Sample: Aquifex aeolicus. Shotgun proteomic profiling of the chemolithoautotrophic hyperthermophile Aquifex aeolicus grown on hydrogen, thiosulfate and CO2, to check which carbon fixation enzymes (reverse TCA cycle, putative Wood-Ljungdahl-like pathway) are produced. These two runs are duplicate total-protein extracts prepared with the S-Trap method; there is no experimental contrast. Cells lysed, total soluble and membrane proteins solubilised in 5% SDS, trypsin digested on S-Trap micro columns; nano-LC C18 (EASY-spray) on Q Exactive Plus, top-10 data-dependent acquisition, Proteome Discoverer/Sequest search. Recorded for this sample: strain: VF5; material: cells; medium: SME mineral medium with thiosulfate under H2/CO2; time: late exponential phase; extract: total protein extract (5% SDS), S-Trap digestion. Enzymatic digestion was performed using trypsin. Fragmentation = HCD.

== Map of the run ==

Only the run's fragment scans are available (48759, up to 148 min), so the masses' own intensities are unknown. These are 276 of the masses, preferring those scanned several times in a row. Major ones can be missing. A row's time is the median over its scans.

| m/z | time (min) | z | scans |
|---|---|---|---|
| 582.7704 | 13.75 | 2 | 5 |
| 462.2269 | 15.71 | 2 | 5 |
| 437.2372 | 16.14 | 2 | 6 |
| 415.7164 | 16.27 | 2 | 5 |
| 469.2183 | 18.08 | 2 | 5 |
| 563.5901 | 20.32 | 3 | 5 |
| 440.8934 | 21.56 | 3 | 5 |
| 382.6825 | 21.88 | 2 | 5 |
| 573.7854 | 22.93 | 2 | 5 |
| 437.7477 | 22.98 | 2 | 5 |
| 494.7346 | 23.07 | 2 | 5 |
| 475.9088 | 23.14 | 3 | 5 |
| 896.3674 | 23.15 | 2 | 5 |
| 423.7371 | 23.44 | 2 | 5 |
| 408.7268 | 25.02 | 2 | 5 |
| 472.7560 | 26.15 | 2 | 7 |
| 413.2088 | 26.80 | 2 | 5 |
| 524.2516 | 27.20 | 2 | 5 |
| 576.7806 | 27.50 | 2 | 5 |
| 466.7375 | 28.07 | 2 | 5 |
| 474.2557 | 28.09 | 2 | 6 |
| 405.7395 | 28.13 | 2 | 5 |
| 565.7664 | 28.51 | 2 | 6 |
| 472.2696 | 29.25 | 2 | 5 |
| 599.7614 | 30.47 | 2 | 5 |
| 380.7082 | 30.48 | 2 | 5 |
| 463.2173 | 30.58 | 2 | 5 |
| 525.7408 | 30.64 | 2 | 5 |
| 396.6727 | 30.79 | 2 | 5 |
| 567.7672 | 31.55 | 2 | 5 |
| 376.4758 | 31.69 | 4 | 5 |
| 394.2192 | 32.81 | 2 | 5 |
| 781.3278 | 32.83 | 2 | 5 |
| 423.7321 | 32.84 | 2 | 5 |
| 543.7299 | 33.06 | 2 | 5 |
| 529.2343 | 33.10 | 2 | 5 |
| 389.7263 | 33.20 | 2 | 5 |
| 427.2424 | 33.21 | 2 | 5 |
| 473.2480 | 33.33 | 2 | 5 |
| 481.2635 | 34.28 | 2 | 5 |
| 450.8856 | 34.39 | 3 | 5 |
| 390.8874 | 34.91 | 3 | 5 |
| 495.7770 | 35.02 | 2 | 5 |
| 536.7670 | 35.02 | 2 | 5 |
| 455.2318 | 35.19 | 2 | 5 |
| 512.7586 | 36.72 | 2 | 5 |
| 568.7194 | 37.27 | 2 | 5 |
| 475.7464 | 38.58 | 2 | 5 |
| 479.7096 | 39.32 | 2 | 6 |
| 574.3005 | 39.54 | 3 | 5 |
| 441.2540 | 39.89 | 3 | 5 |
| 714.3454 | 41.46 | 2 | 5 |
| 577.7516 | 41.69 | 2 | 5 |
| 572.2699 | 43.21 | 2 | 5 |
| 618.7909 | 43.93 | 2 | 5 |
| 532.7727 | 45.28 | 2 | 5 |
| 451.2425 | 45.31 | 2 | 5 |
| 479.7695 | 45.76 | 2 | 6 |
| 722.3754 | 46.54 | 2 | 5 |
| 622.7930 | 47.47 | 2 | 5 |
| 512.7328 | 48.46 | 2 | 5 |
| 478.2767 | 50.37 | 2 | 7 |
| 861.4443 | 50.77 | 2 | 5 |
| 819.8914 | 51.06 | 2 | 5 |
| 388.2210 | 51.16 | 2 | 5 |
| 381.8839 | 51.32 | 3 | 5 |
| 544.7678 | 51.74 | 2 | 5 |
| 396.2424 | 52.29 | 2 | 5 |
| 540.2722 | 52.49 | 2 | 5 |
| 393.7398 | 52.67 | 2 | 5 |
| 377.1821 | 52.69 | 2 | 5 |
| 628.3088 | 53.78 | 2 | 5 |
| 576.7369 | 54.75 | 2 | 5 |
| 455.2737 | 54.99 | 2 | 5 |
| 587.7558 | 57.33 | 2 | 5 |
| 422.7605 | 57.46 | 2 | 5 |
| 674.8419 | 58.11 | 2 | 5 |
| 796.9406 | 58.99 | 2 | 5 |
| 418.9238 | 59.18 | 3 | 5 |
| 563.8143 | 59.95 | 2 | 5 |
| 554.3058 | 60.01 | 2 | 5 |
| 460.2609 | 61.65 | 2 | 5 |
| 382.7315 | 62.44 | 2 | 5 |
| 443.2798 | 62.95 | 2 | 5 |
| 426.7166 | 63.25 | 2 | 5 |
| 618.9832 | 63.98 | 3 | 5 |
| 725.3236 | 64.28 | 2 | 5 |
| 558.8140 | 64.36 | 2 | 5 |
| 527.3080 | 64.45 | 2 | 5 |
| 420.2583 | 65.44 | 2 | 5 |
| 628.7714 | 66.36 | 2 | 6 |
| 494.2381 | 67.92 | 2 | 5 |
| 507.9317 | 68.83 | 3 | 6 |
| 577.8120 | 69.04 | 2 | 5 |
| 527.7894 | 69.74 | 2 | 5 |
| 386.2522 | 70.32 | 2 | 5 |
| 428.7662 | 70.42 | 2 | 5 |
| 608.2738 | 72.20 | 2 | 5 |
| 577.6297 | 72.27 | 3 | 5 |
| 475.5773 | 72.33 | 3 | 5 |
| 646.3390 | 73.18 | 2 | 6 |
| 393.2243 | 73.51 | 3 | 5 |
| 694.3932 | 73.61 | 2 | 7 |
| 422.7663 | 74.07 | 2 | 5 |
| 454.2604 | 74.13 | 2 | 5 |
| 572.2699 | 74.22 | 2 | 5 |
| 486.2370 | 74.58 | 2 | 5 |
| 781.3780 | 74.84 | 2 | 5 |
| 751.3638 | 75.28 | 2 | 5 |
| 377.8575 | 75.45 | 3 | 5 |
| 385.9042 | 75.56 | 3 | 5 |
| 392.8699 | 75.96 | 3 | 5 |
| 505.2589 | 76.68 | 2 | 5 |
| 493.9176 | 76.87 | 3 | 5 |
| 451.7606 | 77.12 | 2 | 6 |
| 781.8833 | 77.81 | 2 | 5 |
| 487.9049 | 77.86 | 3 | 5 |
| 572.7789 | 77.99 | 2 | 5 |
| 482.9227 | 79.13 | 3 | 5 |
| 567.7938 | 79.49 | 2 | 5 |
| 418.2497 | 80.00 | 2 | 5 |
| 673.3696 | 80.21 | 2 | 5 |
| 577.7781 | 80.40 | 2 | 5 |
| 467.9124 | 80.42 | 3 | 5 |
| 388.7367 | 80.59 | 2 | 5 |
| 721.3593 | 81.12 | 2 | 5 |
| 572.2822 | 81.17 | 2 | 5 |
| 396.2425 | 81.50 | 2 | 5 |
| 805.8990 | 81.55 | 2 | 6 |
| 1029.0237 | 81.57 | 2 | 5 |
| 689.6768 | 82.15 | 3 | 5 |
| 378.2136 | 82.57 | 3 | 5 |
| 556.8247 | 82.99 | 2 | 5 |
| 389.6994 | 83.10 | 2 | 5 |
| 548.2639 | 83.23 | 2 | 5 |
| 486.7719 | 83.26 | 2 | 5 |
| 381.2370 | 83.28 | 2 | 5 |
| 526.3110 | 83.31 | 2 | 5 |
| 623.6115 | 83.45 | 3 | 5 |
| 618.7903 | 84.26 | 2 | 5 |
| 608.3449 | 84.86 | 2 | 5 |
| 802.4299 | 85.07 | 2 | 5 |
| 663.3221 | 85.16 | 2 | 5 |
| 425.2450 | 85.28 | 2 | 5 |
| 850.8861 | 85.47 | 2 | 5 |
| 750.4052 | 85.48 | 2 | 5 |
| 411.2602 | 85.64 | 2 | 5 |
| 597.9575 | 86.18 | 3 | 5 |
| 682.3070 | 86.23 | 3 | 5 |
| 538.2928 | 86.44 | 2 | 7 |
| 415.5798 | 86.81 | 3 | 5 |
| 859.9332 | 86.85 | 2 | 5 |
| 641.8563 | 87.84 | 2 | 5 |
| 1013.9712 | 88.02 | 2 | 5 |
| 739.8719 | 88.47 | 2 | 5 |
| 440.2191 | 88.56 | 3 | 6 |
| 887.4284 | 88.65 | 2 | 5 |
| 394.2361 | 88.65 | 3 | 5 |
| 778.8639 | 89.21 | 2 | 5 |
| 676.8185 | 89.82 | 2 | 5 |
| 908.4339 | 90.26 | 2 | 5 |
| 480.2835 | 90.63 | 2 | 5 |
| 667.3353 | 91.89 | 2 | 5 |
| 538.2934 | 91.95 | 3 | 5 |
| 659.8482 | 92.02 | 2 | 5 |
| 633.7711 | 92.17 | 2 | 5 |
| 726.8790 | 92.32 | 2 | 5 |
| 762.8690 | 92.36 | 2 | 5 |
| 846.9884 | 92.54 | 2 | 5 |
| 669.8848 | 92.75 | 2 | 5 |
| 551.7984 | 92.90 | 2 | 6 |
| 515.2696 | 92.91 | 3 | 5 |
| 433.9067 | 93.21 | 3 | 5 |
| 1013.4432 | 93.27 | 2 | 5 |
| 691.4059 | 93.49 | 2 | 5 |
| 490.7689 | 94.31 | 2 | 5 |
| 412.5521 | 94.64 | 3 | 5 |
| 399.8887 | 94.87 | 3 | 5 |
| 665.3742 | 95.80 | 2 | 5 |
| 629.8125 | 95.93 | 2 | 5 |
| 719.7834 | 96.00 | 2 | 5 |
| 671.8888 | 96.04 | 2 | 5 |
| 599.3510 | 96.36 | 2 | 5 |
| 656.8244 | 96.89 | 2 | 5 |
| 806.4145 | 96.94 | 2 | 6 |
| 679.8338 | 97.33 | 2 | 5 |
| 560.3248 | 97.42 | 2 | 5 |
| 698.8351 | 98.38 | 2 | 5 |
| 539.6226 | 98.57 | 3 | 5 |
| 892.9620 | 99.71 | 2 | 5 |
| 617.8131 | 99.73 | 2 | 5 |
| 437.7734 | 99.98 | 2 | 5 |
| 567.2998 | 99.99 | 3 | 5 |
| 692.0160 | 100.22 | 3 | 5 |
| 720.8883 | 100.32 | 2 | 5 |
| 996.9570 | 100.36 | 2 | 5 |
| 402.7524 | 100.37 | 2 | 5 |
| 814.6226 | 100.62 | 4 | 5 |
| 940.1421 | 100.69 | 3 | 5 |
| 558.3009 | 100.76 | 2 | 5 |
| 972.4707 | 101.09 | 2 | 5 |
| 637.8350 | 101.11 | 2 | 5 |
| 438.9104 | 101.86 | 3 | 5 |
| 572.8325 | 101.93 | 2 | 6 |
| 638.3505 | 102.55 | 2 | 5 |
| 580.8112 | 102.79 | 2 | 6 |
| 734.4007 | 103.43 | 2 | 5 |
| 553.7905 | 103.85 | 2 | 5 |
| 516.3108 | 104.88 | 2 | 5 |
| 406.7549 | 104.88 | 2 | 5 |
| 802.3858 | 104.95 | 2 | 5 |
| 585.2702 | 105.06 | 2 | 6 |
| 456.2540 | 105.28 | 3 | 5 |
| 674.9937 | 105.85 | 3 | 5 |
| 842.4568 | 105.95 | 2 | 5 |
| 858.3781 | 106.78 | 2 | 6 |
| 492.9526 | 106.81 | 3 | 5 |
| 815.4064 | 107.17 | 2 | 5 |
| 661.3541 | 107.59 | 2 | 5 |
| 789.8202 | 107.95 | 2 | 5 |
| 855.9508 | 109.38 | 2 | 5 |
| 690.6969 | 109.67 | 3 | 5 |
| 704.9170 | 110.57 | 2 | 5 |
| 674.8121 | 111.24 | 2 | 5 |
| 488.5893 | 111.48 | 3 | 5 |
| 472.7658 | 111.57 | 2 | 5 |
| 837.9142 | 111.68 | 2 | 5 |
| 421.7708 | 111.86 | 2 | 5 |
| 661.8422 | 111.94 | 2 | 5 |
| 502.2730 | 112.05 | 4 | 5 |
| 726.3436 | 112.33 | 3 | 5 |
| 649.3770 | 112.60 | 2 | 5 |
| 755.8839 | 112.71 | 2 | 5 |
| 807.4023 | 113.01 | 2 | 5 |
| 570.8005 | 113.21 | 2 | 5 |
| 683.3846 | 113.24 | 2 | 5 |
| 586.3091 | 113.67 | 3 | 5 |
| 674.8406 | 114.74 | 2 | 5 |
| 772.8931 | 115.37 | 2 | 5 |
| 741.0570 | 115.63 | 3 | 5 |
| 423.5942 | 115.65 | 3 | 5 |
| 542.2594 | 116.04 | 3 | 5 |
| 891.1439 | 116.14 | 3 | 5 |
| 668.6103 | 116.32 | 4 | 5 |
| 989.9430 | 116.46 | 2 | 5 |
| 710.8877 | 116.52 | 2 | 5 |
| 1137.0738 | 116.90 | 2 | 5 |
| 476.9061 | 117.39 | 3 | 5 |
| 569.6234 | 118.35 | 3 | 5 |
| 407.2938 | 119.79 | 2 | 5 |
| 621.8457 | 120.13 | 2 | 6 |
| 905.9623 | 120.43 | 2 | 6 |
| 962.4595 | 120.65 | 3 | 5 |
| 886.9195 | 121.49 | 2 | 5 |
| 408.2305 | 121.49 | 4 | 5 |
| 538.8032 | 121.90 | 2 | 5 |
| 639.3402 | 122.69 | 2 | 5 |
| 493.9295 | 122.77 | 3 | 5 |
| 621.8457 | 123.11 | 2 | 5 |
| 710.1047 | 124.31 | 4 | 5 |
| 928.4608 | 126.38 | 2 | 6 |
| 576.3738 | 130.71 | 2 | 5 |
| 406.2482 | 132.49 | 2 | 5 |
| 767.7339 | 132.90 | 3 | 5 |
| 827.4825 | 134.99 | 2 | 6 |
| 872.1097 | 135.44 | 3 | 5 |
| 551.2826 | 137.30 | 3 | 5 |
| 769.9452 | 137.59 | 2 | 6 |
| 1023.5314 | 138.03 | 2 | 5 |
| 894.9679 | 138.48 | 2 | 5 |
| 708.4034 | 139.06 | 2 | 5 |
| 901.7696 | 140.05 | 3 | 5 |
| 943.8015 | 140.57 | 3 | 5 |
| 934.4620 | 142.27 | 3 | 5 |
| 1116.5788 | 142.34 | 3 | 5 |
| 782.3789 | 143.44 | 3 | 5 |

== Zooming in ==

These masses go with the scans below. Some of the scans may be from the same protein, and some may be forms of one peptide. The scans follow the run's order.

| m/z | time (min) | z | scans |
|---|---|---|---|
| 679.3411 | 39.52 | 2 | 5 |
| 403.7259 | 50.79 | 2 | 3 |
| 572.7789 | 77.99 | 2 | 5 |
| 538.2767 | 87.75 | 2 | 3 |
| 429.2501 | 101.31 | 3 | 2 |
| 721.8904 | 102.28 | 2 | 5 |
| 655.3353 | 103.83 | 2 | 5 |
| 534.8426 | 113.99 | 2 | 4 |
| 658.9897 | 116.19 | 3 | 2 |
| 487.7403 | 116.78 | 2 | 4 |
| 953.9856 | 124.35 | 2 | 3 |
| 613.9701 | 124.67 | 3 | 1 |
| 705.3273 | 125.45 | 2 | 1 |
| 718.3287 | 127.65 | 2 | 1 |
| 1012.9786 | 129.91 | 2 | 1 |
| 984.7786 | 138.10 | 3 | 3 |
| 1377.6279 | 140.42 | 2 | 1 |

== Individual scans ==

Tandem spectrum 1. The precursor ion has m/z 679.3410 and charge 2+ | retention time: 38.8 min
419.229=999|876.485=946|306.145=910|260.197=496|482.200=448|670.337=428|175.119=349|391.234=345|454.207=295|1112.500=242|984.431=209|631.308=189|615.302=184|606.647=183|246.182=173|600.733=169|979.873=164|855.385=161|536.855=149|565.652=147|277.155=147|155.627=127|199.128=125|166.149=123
Assignments: y2 246.182; a5 454.207; b5 482.200; internal PLYEQ 631.308; parent-18^2+ 670.337; b8 855.385; y7 876.485; b9 984.431; b10 1112.500
Interpretation: EGGTHPLYEQVK
Conf.: very likely

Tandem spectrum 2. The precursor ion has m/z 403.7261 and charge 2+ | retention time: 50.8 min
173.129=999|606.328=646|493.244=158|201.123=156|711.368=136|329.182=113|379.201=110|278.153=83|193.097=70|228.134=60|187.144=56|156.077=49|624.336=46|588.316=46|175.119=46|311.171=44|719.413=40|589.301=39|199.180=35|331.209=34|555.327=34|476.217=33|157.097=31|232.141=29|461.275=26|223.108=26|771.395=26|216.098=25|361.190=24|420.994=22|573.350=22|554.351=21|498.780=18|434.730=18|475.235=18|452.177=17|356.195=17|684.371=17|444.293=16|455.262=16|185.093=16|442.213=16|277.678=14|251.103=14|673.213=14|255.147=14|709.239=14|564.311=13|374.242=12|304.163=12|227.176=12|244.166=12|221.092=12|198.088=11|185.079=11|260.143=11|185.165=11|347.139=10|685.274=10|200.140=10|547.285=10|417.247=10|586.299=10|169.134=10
Assignments: a2 173.129; internal NT-18 198.088; internal LL-28 199.180; internal LN-28 200.140; b2 201.123; internal NT 216.098; internal LL 227.176; internal LN 228.134; y2-18 260.143; y2 278.153; internal LNT-18 311.171; internal LNT 329.182; internal NTM 347.139; y3-18 361.190; y3 379.201; y4-18 475.235; y4-17 476.217; y4 493.244; y5-18 588.316; y5-17 589.301; y5 606.328; y6 719.413
Interpretation: SLLNTMK
Conf.: near certain

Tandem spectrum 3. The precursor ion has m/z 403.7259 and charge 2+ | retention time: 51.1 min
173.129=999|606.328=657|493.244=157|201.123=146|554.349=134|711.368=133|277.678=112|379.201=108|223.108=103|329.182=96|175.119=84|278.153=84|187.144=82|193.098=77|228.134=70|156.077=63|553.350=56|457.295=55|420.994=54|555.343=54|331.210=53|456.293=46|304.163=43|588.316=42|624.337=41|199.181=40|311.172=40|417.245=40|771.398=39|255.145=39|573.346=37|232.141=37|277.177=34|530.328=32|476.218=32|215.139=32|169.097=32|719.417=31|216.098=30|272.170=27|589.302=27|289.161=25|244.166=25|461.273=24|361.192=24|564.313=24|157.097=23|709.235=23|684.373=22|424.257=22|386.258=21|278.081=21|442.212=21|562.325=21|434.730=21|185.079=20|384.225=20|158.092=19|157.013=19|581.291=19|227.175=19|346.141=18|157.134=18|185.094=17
Same precursor as scan 2 and at about the same time. Recurring here: scan 2's b2, y2, y3, y4, y5 and y6.
Assignments: a2 173.129; internal LL-28 199.181; b2 201.123; internal NT 216.098; internal LL 227.175; internal LN 228.134; y2 278.153; internal LNT-18 311.172; internal LNT 329.182; y3-18 361.192; y3 379.201; y4-17 476.218; y4 493.244; y5-18 588.316; y5-17 589.302; y5 606.328; y6 719.417
Interpretation: SLLNTMK
Conf.: near certain

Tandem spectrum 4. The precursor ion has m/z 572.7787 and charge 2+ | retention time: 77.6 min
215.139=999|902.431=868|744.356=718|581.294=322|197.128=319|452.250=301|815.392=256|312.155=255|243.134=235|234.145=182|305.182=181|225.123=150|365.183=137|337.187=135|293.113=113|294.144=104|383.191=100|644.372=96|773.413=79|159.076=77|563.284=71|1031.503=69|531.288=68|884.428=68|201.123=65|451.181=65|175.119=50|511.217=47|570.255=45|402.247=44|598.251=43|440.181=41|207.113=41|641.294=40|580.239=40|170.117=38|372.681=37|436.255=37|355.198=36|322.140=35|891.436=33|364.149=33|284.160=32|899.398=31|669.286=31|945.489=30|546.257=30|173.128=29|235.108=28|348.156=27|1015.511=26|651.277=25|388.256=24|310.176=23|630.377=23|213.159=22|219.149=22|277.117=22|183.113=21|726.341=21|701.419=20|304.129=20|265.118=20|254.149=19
Assignments: internal SA 159.076; internal LS-28 173.128; internal LS-18 183.113; internal LS 201.123; internal AY-28 207.113; a2 215.139; b2-18 225.123; y2 234.145; internal AY 235.108; b2 243.134; internal YE-28 265.118; internal EF 277.117; internal YE 293.113; internal SAY-18 304.129; y3 305.182; b3-18 312.155; internal SAY 322.140; internal EFA 348.156; internal AYE 364.149; y6^2+ 372.681; b4-18 383.191; internal YEF 440.181; internal SAYE 451.181; y4 452.250; internal AYEF 511.217; b5-18 546.257; y5-18 563.284; y5 581.294; y6-18 726.341; y6 744.356; y7 815.392; y8 902.431; y9 1015.511
Interpretation: ELSAYEFASK
Conf.: near certain

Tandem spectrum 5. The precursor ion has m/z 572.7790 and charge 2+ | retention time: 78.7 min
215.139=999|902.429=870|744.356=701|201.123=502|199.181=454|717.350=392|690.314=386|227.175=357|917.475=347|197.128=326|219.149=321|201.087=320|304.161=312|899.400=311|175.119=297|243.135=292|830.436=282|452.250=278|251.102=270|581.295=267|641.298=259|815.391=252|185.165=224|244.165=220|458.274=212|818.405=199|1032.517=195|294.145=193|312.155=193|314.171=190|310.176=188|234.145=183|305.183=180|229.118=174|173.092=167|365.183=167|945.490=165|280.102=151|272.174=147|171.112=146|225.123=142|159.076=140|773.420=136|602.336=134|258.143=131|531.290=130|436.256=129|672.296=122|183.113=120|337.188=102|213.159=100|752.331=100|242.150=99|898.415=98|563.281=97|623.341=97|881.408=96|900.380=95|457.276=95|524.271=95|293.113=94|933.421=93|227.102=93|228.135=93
Same precursor as scan 4. Recurring here: scan 4's b2, y2, y3, y4, y5, y6, y7 and y8.
Assignments: a2 215.139; b2-18 225.123; y2 234.145; b2 243.135; y3 305.183; b3-18 312.155; y4 452.250; y5-18 563.281; y5 581.295; y6 744.356; y7 815.391; y8 902.429
Interpretation: ELSAYEFASK
Conf.: near certain

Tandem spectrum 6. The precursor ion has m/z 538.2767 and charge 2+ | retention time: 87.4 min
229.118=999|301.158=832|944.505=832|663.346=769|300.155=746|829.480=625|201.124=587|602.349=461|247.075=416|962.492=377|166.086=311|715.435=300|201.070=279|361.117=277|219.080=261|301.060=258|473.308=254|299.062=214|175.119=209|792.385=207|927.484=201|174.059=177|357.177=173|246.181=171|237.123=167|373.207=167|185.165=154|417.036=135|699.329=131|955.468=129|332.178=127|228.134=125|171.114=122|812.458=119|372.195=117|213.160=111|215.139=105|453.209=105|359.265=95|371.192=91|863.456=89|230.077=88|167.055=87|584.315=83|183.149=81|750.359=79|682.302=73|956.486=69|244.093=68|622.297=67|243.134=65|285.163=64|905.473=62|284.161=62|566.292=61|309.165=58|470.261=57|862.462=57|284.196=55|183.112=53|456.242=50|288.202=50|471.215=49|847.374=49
Assignments: a2 219.080; y2 246.181; b2 247.075; internal NLE 357.177; y3 359.265; b3 361.117; internal ENLV 456.242; internal LENL 470.261; y4 473.308; y5 602.349; y6 715.435; y7-17 812.458; y7 829.480; y8-17 927.484; y8 944.505
Interpretation: MDNLENLVK
Conf.: near certain
Likely interfering peptide: IGIEPIYDR, charge 2, m/z 538.29; its peaks: b2 171.114; y1 175.119; b3 284.196; y3 453.209; y4 566.292; y5 663.346; y6 792.385; y7 905.473; y8 962.492

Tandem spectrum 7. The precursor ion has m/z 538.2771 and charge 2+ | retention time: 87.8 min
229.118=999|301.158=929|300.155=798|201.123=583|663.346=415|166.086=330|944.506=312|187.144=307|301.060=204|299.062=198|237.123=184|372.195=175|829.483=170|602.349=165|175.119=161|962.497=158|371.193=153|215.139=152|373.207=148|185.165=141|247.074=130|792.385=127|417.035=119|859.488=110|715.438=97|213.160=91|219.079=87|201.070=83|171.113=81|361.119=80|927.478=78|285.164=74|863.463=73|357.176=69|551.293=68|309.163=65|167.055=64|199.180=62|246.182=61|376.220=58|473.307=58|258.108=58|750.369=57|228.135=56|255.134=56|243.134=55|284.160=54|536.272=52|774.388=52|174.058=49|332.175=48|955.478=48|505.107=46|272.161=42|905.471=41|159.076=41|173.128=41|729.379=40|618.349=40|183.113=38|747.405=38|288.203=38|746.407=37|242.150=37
The same precursor as scan 6 and at about the same time. Shared peaks include that scan's b2, b3, y2, y4, y5, y6, y7 and y8.
Assignments: a2 219.079; y2 246.182; b2 247.074; b3 361.119; y4 473.307; y5 602.349; y6 715.438; y7 829.483; y8-17 927.478; y8 944.506
Interpretation: MDNLENLVK
Conf.: very likely

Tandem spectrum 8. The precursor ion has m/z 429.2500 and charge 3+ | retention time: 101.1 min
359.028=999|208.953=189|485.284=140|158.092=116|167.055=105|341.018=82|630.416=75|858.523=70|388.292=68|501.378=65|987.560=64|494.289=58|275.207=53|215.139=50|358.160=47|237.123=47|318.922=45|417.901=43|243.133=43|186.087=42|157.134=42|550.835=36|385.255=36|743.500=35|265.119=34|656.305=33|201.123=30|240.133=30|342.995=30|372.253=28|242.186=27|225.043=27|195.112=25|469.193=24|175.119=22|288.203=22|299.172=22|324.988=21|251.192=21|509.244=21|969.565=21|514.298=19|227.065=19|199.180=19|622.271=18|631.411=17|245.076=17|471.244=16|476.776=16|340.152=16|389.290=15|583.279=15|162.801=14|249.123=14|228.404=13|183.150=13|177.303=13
Assignments: a2 158.092; b2 186.087; y4^2+ 251.192; y2 275.207; b3 299.172; internal IED-18 340.152; internal IED 358.160; y6^2+ 372.253; y3 388.292; internal IEDL 471.244; y8-18^2+ 485.284; y8^2+ 494.289; y4 501.378; y9^2+ 550.835; y5 630.416; y6 743.500; y7 858.523; y8-18 969.565; y8 987.560
Interpretation: NAIEDLELLKK
Conf.: near certain

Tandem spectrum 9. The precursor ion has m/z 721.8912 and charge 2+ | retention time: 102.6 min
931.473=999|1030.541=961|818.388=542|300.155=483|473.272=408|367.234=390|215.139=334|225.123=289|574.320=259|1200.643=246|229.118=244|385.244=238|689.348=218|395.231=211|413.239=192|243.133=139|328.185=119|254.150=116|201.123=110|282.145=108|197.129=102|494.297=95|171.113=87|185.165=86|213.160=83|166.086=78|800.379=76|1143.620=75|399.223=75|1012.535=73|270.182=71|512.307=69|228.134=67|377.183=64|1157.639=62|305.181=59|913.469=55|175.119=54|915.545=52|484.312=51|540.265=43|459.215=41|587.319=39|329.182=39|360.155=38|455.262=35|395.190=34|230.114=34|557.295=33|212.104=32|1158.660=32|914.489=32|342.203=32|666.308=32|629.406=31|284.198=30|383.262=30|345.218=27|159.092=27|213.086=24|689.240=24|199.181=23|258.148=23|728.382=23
Assignments: internal LG 171.113; internal IV-28 185.165; internal AGT-18 212.104; internal IV 213.160; a2 215.139; b2-18 225.123; internal AGT 230.114; b2 243.133; internal GIV 270.182; b3-18 282.145; internal LGI 284.198; b3 300.155; y3 305.181; internal VLE 342.203; internal LGIV 383.262; a4 385.244; b4-18 395.231; b4 413.239; y5-18 455.262; y5 473.272; a5 484.312; b5-18 494.297; b5 512.307; y6-17 557.295; y6 574.320; y7 689.348; y8-18 800.379; y8 818.388; y9-18 913.469; y9 931.473; y10-18 1012.535; y10 1030.541; y11 1143.620; y12 1200.643
Interpretation: ELGIVLEDTPAGTK
Conf.: near certain

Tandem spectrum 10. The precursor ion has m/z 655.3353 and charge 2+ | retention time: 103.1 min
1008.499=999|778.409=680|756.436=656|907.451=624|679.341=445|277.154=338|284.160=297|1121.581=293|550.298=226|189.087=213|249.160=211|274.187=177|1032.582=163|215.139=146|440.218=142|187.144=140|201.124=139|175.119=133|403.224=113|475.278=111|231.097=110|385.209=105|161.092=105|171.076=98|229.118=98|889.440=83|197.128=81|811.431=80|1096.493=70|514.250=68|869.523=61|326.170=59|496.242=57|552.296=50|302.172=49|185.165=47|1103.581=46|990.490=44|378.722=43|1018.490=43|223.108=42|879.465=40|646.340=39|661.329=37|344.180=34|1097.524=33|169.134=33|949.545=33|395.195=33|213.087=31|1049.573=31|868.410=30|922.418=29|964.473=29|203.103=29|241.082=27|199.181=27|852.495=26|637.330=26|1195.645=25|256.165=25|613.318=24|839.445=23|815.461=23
Assignments: a2 161.092; b2-18 171.076; y1 175.119; internal TL-28 187.144; b2 189.087; internal TL-18 197.128; internal EV-28 201.124; internal TE-28 203.103; internal TE-18 213.087; internal TL 215.139; internal EV 229.118; internal TE 231.097; y2 274.187; b3-18 284.160; b3 302.172; internal LTE-18 326.170; internal LTE 344.180; b4-18 385.209; y8-17^2+ 496.242; b5-18 514.250; y4 550.298; y9-18^2+ 552.296; b6-18 613.318; y5-18 661.329; y5 679.341; y6 778.409; y8-18 990.490; y8 1008.499; y9-18 1103.581; y9 1121.581
Interpretation: STLTEVEFEVR
Conf.: near certain
Likely interfering peptide: IYYIPATQIAR, charge 2, m/z 654.87; its peaks: b2 277.154; b3 440.218; y7 756.436; y8 869.523; y9 1032.582; y10 1195.645

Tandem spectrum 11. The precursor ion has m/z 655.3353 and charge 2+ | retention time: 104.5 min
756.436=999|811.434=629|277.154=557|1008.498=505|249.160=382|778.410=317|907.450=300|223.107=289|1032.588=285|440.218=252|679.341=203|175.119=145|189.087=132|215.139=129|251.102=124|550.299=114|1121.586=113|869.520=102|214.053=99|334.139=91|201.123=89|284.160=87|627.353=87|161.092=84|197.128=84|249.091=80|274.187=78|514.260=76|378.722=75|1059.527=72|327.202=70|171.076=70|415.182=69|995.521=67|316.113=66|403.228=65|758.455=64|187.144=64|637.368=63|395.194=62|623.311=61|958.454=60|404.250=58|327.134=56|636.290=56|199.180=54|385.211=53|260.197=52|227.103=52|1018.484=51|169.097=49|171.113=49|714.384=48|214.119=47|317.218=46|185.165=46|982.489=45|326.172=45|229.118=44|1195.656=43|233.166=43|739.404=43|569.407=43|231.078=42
Same precursor as scan 10. The peaks in common include scan 10's b2, y1, y2, y4, y5, y6, y8 and y9.
Assignments: a2 161.092; b2-18 171.076; y1 175.119; b2 189.087; y2 274.187; b3-18 284.160; b4-18 385.211; y3 403.228; y4 550.299; y5 679.341; y6 778.410; y8 1008.498; y9 1121.586
Interpretation: STLTEVEFEVR
Conf.: near certain
Likely interfering peptide: SYTM(+15.99)PFYSGIK, charge 2, m/z 655.31; its peaks: b2 251.102; y2 260.197; y3 317.218; y4 404.250; y6 714.384; y7 811.434

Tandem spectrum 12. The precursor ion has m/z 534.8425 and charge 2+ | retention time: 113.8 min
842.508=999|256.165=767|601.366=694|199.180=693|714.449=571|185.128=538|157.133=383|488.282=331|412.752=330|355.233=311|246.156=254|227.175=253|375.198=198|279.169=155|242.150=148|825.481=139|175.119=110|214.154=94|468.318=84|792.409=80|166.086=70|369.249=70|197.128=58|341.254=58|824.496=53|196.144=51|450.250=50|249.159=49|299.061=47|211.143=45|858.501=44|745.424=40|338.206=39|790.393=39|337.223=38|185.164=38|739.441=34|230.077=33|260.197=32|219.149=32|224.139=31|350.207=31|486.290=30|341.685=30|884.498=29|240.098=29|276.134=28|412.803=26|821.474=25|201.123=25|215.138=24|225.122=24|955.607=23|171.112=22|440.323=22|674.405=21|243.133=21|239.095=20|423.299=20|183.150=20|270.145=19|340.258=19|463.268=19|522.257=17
Assignments: y1 175.119; a2 199.180; internal IQ-28 214.154; internal IE-28 215.138; internal IE-18 225.122; b2 227.175; internal IQ 242.150; internal IE 243.133; y2 246.156; b3-18 337.223; b3-17 338.206; internal ILI 340.258; b3 355.233; y3 375.198; y7-18^2+ 412.752; a4 440.323; b4 468.318; y4 488.282; y5 601.366; y6 714.449; y7-18 824.496; y7-17 825.481; y7 842.508
Interpretation: LIQILIEAR
Conf.: near certain

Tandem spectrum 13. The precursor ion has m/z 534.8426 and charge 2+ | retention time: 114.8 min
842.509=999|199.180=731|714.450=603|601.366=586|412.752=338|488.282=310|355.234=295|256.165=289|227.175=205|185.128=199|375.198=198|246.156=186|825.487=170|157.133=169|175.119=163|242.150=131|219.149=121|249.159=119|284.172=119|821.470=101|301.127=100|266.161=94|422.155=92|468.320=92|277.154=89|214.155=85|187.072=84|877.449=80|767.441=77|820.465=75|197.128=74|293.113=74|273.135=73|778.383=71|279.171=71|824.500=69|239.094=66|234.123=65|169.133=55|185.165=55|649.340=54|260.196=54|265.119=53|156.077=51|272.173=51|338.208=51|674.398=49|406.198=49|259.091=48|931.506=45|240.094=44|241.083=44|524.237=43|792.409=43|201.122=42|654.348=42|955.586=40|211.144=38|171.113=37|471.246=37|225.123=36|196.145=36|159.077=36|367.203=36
Same precursor as scan 12. Recurring here: scan 12's b4, y1, y2, y3, y4, y5, y6 and y7.
Assignments: y1 175.119; a2 199.180; internal IQ-28 214.155; b2 227.175; internal IQ 242.150; y2 246.156; b3-17 338.208; b3 355.234; y3 375.198; y7-18^2+ 412.752; b4 468.320; y4 488.282; y5 601.366; y6 714.450; y7-18 824.500; y7-17 825.487; y7 842.509; y8 955.586
Interpretation: LIQILIEAR
Conf.: near certain

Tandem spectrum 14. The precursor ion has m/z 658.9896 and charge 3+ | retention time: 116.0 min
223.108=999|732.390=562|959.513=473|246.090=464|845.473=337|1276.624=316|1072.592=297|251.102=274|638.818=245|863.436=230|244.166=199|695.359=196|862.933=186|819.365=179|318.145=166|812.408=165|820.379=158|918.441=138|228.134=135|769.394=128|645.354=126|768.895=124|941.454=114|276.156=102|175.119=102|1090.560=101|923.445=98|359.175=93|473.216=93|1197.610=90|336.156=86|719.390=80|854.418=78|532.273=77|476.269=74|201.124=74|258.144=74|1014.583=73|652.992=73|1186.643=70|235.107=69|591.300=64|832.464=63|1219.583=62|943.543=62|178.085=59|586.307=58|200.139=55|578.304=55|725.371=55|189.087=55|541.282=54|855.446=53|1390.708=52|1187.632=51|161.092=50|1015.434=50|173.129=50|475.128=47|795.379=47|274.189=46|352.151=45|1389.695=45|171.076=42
Assignments: a2 223.108; b2 251.102; y2-18 258.144; y2 276.156; internal TSF-18 318.145; internal TSF 336.156; b3 352.151; y4 476.269; y5 591.300; y11^2+ 638.818; parent-18^3+ 652.992; y12^2+ 695.359; y6 719.390; y13^2+ 768.895; y13^2+ iso1 769.394; y14^2+ 812.408; y7 832.464; y15-17^2+ 854.418; y15^2+ 862.933; y15^2+ iso1 863.436; y9 1090.560; y10 1219.583; y11 1276.624; y12 1389.695; y12 iso1 1390.708
Interpretation: SYTSFLGEEEIKDTVEK
Conf.: near certain

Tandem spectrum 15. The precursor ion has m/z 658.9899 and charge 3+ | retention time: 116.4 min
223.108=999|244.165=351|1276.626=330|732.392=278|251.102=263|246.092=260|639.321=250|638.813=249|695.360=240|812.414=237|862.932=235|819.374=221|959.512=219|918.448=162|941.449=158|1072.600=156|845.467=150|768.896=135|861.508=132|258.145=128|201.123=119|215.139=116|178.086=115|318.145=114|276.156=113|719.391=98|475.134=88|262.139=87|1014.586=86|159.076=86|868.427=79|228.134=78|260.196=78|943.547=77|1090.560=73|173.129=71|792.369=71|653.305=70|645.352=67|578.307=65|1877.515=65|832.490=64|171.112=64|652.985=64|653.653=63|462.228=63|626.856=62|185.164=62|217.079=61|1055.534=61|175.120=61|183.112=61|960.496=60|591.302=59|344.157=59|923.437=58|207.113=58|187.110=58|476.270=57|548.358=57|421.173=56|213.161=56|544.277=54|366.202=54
Same precursor as scan 14 and at about the same time. The peaks in common include that scan's y6, y9, y11, y11^2+, y12^2+, y13^2+, y14^2+ and y15^2+.
Assignments: internal LG 171.112; internal TV-28 173.129; internal TV-18 183.112; internal TV 201.123; a2 223.108; b2 251.102; y2-18 258.145; y2 276.156; b4-18 421.173; y4 476.270; y5 591.302; y11^2+ 638.813; parent-18^3+ 652.985; parent-17^3+ 653.305; y12^2+ 695.360; y6 719.391; y13^2+ 768.896; b14-17^2+ 792.369; y14^2+ 812.414; y7 832.490; y15^2+ 862.932; y9 1090.560; y11 1276.626
Interpretation: SYTSFLGEEEIKDTVEK
Conf.: near certain

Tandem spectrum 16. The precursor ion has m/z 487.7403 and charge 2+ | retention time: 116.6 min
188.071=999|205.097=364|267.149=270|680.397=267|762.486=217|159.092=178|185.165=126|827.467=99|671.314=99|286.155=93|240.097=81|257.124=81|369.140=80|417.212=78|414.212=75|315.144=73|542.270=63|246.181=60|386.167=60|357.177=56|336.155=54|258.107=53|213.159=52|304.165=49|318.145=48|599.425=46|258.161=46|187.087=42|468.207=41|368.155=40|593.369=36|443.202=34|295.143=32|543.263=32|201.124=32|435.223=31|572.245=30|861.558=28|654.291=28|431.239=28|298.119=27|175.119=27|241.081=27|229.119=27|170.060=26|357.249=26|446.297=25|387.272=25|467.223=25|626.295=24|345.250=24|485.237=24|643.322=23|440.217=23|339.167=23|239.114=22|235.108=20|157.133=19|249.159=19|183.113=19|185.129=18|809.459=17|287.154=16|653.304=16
Assignments: y1 175.119; b2-18 187.087; b2 205.097; b3-18 286.155; b3 304.165; y4 542.270; y5-18 653.304; y5-17 654.291; y5 671.314
Interpretation: FGVEFGYR
Conf.: near certain

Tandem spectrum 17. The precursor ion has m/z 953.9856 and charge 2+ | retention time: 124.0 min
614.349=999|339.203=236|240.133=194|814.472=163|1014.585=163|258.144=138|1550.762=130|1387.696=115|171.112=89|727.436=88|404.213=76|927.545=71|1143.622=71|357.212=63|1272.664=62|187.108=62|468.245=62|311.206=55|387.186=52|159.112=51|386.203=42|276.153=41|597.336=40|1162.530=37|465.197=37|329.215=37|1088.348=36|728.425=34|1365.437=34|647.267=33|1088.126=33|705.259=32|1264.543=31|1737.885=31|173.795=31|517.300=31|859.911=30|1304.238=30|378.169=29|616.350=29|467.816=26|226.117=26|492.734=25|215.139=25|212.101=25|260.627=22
Assignments: internal VS-28 159.112; b2 171.112; internal VS 187.108; b3-18 240.133; b3 258.144; y2 276.153; a4 329.215; b4-18 339.203; b4 357.212; y3-18 386.203; y3-17 387.186; y3 404.213; internal SVYD 465.197; internal PLQE 468.245; y4 517.300; y5 614.349; y6 727.436; y7 814.472; y15-18^2+ 859.911; y8 927.545; y9 1014.585; y10 1143.622; b11-18 1162.530; y11 1272.664; y12 1387.696; y13 1550.762
Interpretation: AVSVYDEESLSIPLQEK
Conf.: near certain

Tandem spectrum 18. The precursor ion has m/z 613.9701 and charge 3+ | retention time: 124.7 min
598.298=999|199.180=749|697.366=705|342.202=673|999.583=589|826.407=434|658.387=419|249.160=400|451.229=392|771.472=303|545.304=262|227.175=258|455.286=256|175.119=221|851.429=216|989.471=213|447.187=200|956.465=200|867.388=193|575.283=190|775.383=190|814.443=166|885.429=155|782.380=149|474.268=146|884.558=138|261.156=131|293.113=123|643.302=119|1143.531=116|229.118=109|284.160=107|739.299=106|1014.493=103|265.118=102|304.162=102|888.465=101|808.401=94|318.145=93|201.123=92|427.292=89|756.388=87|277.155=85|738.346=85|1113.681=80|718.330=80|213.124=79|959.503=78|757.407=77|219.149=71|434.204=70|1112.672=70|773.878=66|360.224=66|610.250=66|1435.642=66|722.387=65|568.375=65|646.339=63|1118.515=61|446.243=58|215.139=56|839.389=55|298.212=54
Assignments: y1 175.119; a2 249.160; b2 277.155; y2 304.162; internal PGY 318.145; y3-17 434.204; internal KPGY 446.243; internal PGYE 447.187; y3 451.229; y4 598.298; internal PGYEY 610.250; y5 697.366; y11^2+ 718.330; b6 722.387; y12^2+ 782.380; y6-18 808.401; y6 826.407; b7 851.429; y7 989.471; b8 1014.493; y8 1118.515; b9 1143.531; y11 1435.642
Interpretation: YIKPGYEYEVFFER
Conf.: near certain
Likely interfering peptide: IIDLLIANVNK, charge 2, m/z 613.38; its peaks: b2 227.175; y2 261.156; b3 342.202; y3 360.224; b4 455.286; y4 474.268; y5 545.304; y6 658.387; y7 771.472; y8 884.558; y9 999.583; y10 1112.672

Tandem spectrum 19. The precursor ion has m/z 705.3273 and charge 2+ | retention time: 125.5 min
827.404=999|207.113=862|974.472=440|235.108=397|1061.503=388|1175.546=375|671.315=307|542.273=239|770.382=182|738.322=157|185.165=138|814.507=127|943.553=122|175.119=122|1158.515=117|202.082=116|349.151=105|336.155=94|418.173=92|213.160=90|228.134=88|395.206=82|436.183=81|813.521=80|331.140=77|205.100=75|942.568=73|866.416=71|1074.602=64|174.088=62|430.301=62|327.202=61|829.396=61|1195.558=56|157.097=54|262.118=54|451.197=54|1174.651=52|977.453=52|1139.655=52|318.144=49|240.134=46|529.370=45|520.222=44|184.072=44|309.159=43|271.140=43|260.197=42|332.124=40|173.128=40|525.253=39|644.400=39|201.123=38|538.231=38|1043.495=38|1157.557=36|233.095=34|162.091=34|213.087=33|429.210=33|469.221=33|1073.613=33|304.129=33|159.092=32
Relative to scan 16, the neutral mass is about 435.17 Da heavier. Recurring here: scan 16's y1, y4 and y5.
Assignments: internal GV 157.097; internal NS-28 174.088; y1 175.119; internal NS-18 184.072; internal NS 202.082; a2 207.113; b2 235.108; internal FN 262.118; b3-18 331.140; b3-17 332.124; b3 349.151; y3 395.206; b4-18 418.173; b4 436.183; y4 542.273; y5 671.315; y6 770.382; y7 827.404; y8 974.472; y9-18 1043.495; y9 1061.503; y10-17 1158.515; y10 1175.546
Interpretation: SFNSFGVEFGYR
Conf.: near certain

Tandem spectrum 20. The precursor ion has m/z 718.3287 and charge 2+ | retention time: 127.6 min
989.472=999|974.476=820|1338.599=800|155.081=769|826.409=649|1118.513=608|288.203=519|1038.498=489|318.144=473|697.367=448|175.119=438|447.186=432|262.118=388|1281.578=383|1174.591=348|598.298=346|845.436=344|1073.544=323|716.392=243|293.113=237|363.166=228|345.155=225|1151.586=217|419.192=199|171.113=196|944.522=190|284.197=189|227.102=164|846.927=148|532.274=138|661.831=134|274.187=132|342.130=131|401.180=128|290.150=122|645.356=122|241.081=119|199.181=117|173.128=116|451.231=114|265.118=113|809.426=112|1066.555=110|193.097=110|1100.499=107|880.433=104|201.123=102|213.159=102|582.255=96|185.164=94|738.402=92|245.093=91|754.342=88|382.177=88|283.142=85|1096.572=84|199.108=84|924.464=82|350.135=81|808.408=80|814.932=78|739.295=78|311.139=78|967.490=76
Compared with scan 18, this peptide measures about 404.25 Da lighter. Shared peaks include scan 18's y1, y3, y4, y5, y6, y7 and y8. Shifted by that mass: scan 18's b6 to 318.144 (b3 here), b7 to 447.186 (b4 here), b9 to 739.295 (b6 here).
Assignments: b2 155.081; y1 175.119; internal YE-28 265.118; a3 290.150; internal YE 293.113; b3 318.144; internal GYE 350.135; a4 419.192; b4 447.186; y3 451.231; y4 598.298; y5 697.367; b6 739.295; y6 826.409; y7 989.472; y8-18 1100.499; y8 1118.513; y9 1281.578; y10 1338.599
Interpretation: PGYEYEVFFER
Conf.: near certain

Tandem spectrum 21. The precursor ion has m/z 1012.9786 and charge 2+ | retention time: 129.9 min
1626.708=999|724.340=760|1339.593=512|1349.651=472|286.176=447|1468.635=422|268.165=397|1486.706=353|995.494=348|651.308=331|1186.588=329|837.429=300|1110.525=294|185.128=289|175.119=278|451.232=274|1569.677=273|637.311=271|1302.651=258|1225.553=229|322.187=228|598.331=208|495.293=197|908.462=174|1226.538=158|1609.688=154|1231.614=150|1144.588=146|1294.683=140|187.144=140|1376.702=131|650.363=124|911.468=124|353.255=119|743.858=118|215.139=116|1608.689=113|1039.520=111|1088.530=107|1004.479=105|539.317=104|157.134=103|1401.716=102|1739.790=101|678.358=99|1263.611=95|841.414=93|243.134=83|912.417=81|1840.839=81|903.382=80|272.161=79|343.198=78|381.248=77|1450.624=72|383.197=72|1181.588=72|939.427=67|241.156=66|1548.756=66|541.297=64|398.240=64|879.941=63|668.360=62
Assignments: a2 157.134; y1 175.119; b2 185.128; internal TL-28 187.144; internal TL 215.139; b3-18 268.165; internal TLG 272.161; b3 286.176; y2 322.187; internal ATLG 343.198; b4-18 381.248; y3 451.232; b6-18 539.317; y4 637.311; b7-18 668.360; y5 724.340; y6 837.429; y7 908.462; y16-17^2+ 912.417; y8 995.494; parent-17^2+ 1004.479; y9 1110.525; y10 1225.553; y11 1339.593; y12-18 1450.624; y12 1468.635; y13 1569.677; y14-18 1608.689; y14-17 1609.688; y14 1626.708; y15 1739.790; y16 1840.839
Interpretation: IATLGTENDDSAISWEFR
Conf.: near certain

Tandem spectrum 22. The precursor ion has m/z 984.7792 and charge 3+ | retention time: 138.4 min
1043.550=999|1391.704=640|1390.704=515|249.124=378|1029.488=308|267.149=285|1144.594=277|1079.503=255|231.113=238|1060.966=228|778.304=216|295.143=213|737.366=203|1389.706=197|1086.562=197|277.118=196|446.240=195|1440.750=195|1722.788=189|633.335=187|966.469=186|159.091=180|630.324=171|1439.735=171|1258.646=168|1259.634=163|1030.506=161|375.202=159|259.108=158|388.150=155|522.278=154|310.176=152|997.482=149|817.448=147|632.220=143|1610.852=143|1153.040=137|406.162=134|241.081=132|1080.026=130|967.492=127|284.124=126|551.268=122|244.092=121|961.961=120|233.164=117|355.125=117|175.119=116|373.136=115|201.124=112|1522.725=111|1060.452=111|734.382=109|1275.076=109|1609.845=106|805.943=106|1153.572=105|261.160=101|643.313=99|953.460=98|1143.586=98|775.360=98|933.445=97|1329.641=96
Assignments: a2 249.124; b2-18 259.108; b2 277.118; y2 310.176; internal EEN-18 355.125; internal EEN 373.136; b3-18 388.150; b3 406.162; y9^2+ 522.278; b5-17 632.220; y5 633.335; b6-18 778.304; y7 817.448; y17-17^2+ 953.460; y17^2+ 961.961; y18^2+ 997.482; y9 1043.550; y10 1144.594; y11 1258.646; y15 1722.788
Interpretation: EFEENFYASLSDDFNTPEALSHVYK
Conf.: very likely

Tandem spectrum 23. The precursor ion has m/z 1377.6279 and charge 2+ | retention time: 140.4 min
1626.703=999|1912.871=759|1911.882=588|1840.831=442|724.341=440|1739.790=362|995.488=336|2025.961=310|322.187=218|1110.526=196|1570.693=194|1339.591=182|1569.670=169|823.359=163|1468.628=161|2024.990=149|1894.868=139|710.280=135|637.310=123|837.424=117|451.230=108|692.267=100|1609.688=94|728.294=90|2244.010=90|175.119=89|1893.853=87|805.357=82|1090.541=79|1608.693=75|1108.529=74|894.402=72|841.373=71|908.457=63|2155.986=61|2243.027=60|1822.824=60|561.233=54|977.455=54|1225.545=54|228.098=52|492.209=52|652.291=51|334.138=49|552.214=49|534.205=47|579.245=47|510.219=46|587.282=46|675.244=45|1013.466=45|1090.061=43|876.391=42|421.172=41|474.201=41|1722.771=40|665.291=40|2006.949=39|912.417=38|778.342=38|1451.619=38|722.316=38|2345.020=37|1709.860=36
Assignments: y1 175.119; b3-18 228.098; y2 322.187; y3 451.230; b5-18 492.209; b5 510.219; b6-18 579.245; y4 637.310; b7-18 710.280; y5 724.341; b7 728.294; b8-18 823.359; y6 837.424; b8 841.373; b9-18 894.402; y7 908.457; b9 912.417; y8 995.488; b10 1013.466; b11-18 1108.529; y9 1110.526; y10 1225.545; y11 1339.591; y12-17 1451.619; y12 1468.628; y13 1569.670; y14-18 1608.693; y14-17 1609.688; y14 1626.703; y15-17 1722.771; y15 1739.790; y16-18 1822.824; y16 1840.831; y17-18 1893.853; y17-17 1894.868; y17 1911.882; y17 iso1 1912.871; y18-18 2006.949; y19 2155.986; y20 2243.027
Interpretation: GTSYTSMIATLGTENDDSAISWEFR isolated at M+2
Conf.: near certain

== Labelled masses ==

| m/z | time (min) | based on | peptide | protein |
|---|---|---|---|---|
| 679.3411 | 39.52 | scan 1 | EGGTHPLYEQVK | cysS |
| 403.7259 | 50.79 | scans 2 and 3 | SLLNTMK | cysS |
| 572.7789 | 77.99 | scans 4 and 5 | ELSAYEFASK | cysS |
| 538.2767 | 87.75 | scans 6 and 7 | MDNLENLVK | pmbA |
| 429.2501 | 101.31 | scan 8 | NAIEDLELLKK | cysS |
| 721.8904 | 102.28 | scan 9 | ELGIVLEDTPAGTK | cysS |
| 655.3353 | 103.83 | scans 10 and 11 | STLTEVEFEVR | pmbA |
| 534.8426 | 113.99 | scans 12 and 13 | LIQILIEAR | cysS |
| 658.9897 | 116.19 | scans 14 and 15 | SYTSFLGEEEIKDTVEK | pmbA |
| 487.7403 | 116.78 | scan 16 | FGVEFGYR | pmbA |
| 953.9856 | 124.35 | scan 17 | AVSVYDEESLSIPLQEK | pmbA |
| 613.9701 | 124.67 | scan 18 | YIKPGYEYEVFFER | pmbA |
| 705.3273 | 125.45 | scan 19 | SFNSFGVEFGYR | pmbA |
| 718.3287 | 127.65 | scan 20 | PGYEYEVFFER | pmbA |
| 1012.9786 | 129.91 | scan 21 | IATLGTENDDSAISWEFR | pmbA |
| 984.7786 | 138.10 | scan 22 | EFEENFYASLSDDFNTPEALSHVYK | cysS |
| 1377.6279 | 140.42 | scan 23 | GTSYTSMIATLGTENDDSAISWEFR isolated at M+2 | pmbA |

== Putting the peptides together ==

- Scans 1, 2, 3, 4, 5, 8, 9, 12, 13 and 22: 7 peptides of Cysteine--tRNA ligase (cysS, O67163). These scans cover residues 321-331, 339-375, 397-413, 446-454 and 475-488 of its 495 residues.
- Scans 6, 7, 10, 11, 14, 15, 16, 17, 18, 19, 20, 21 and 23: 10 peptides of Peptide maturation (pmbA, O67719). These scans cover residues 1-9, 11-24, 61-77, 102-118 and 142-189 of its 441 residues.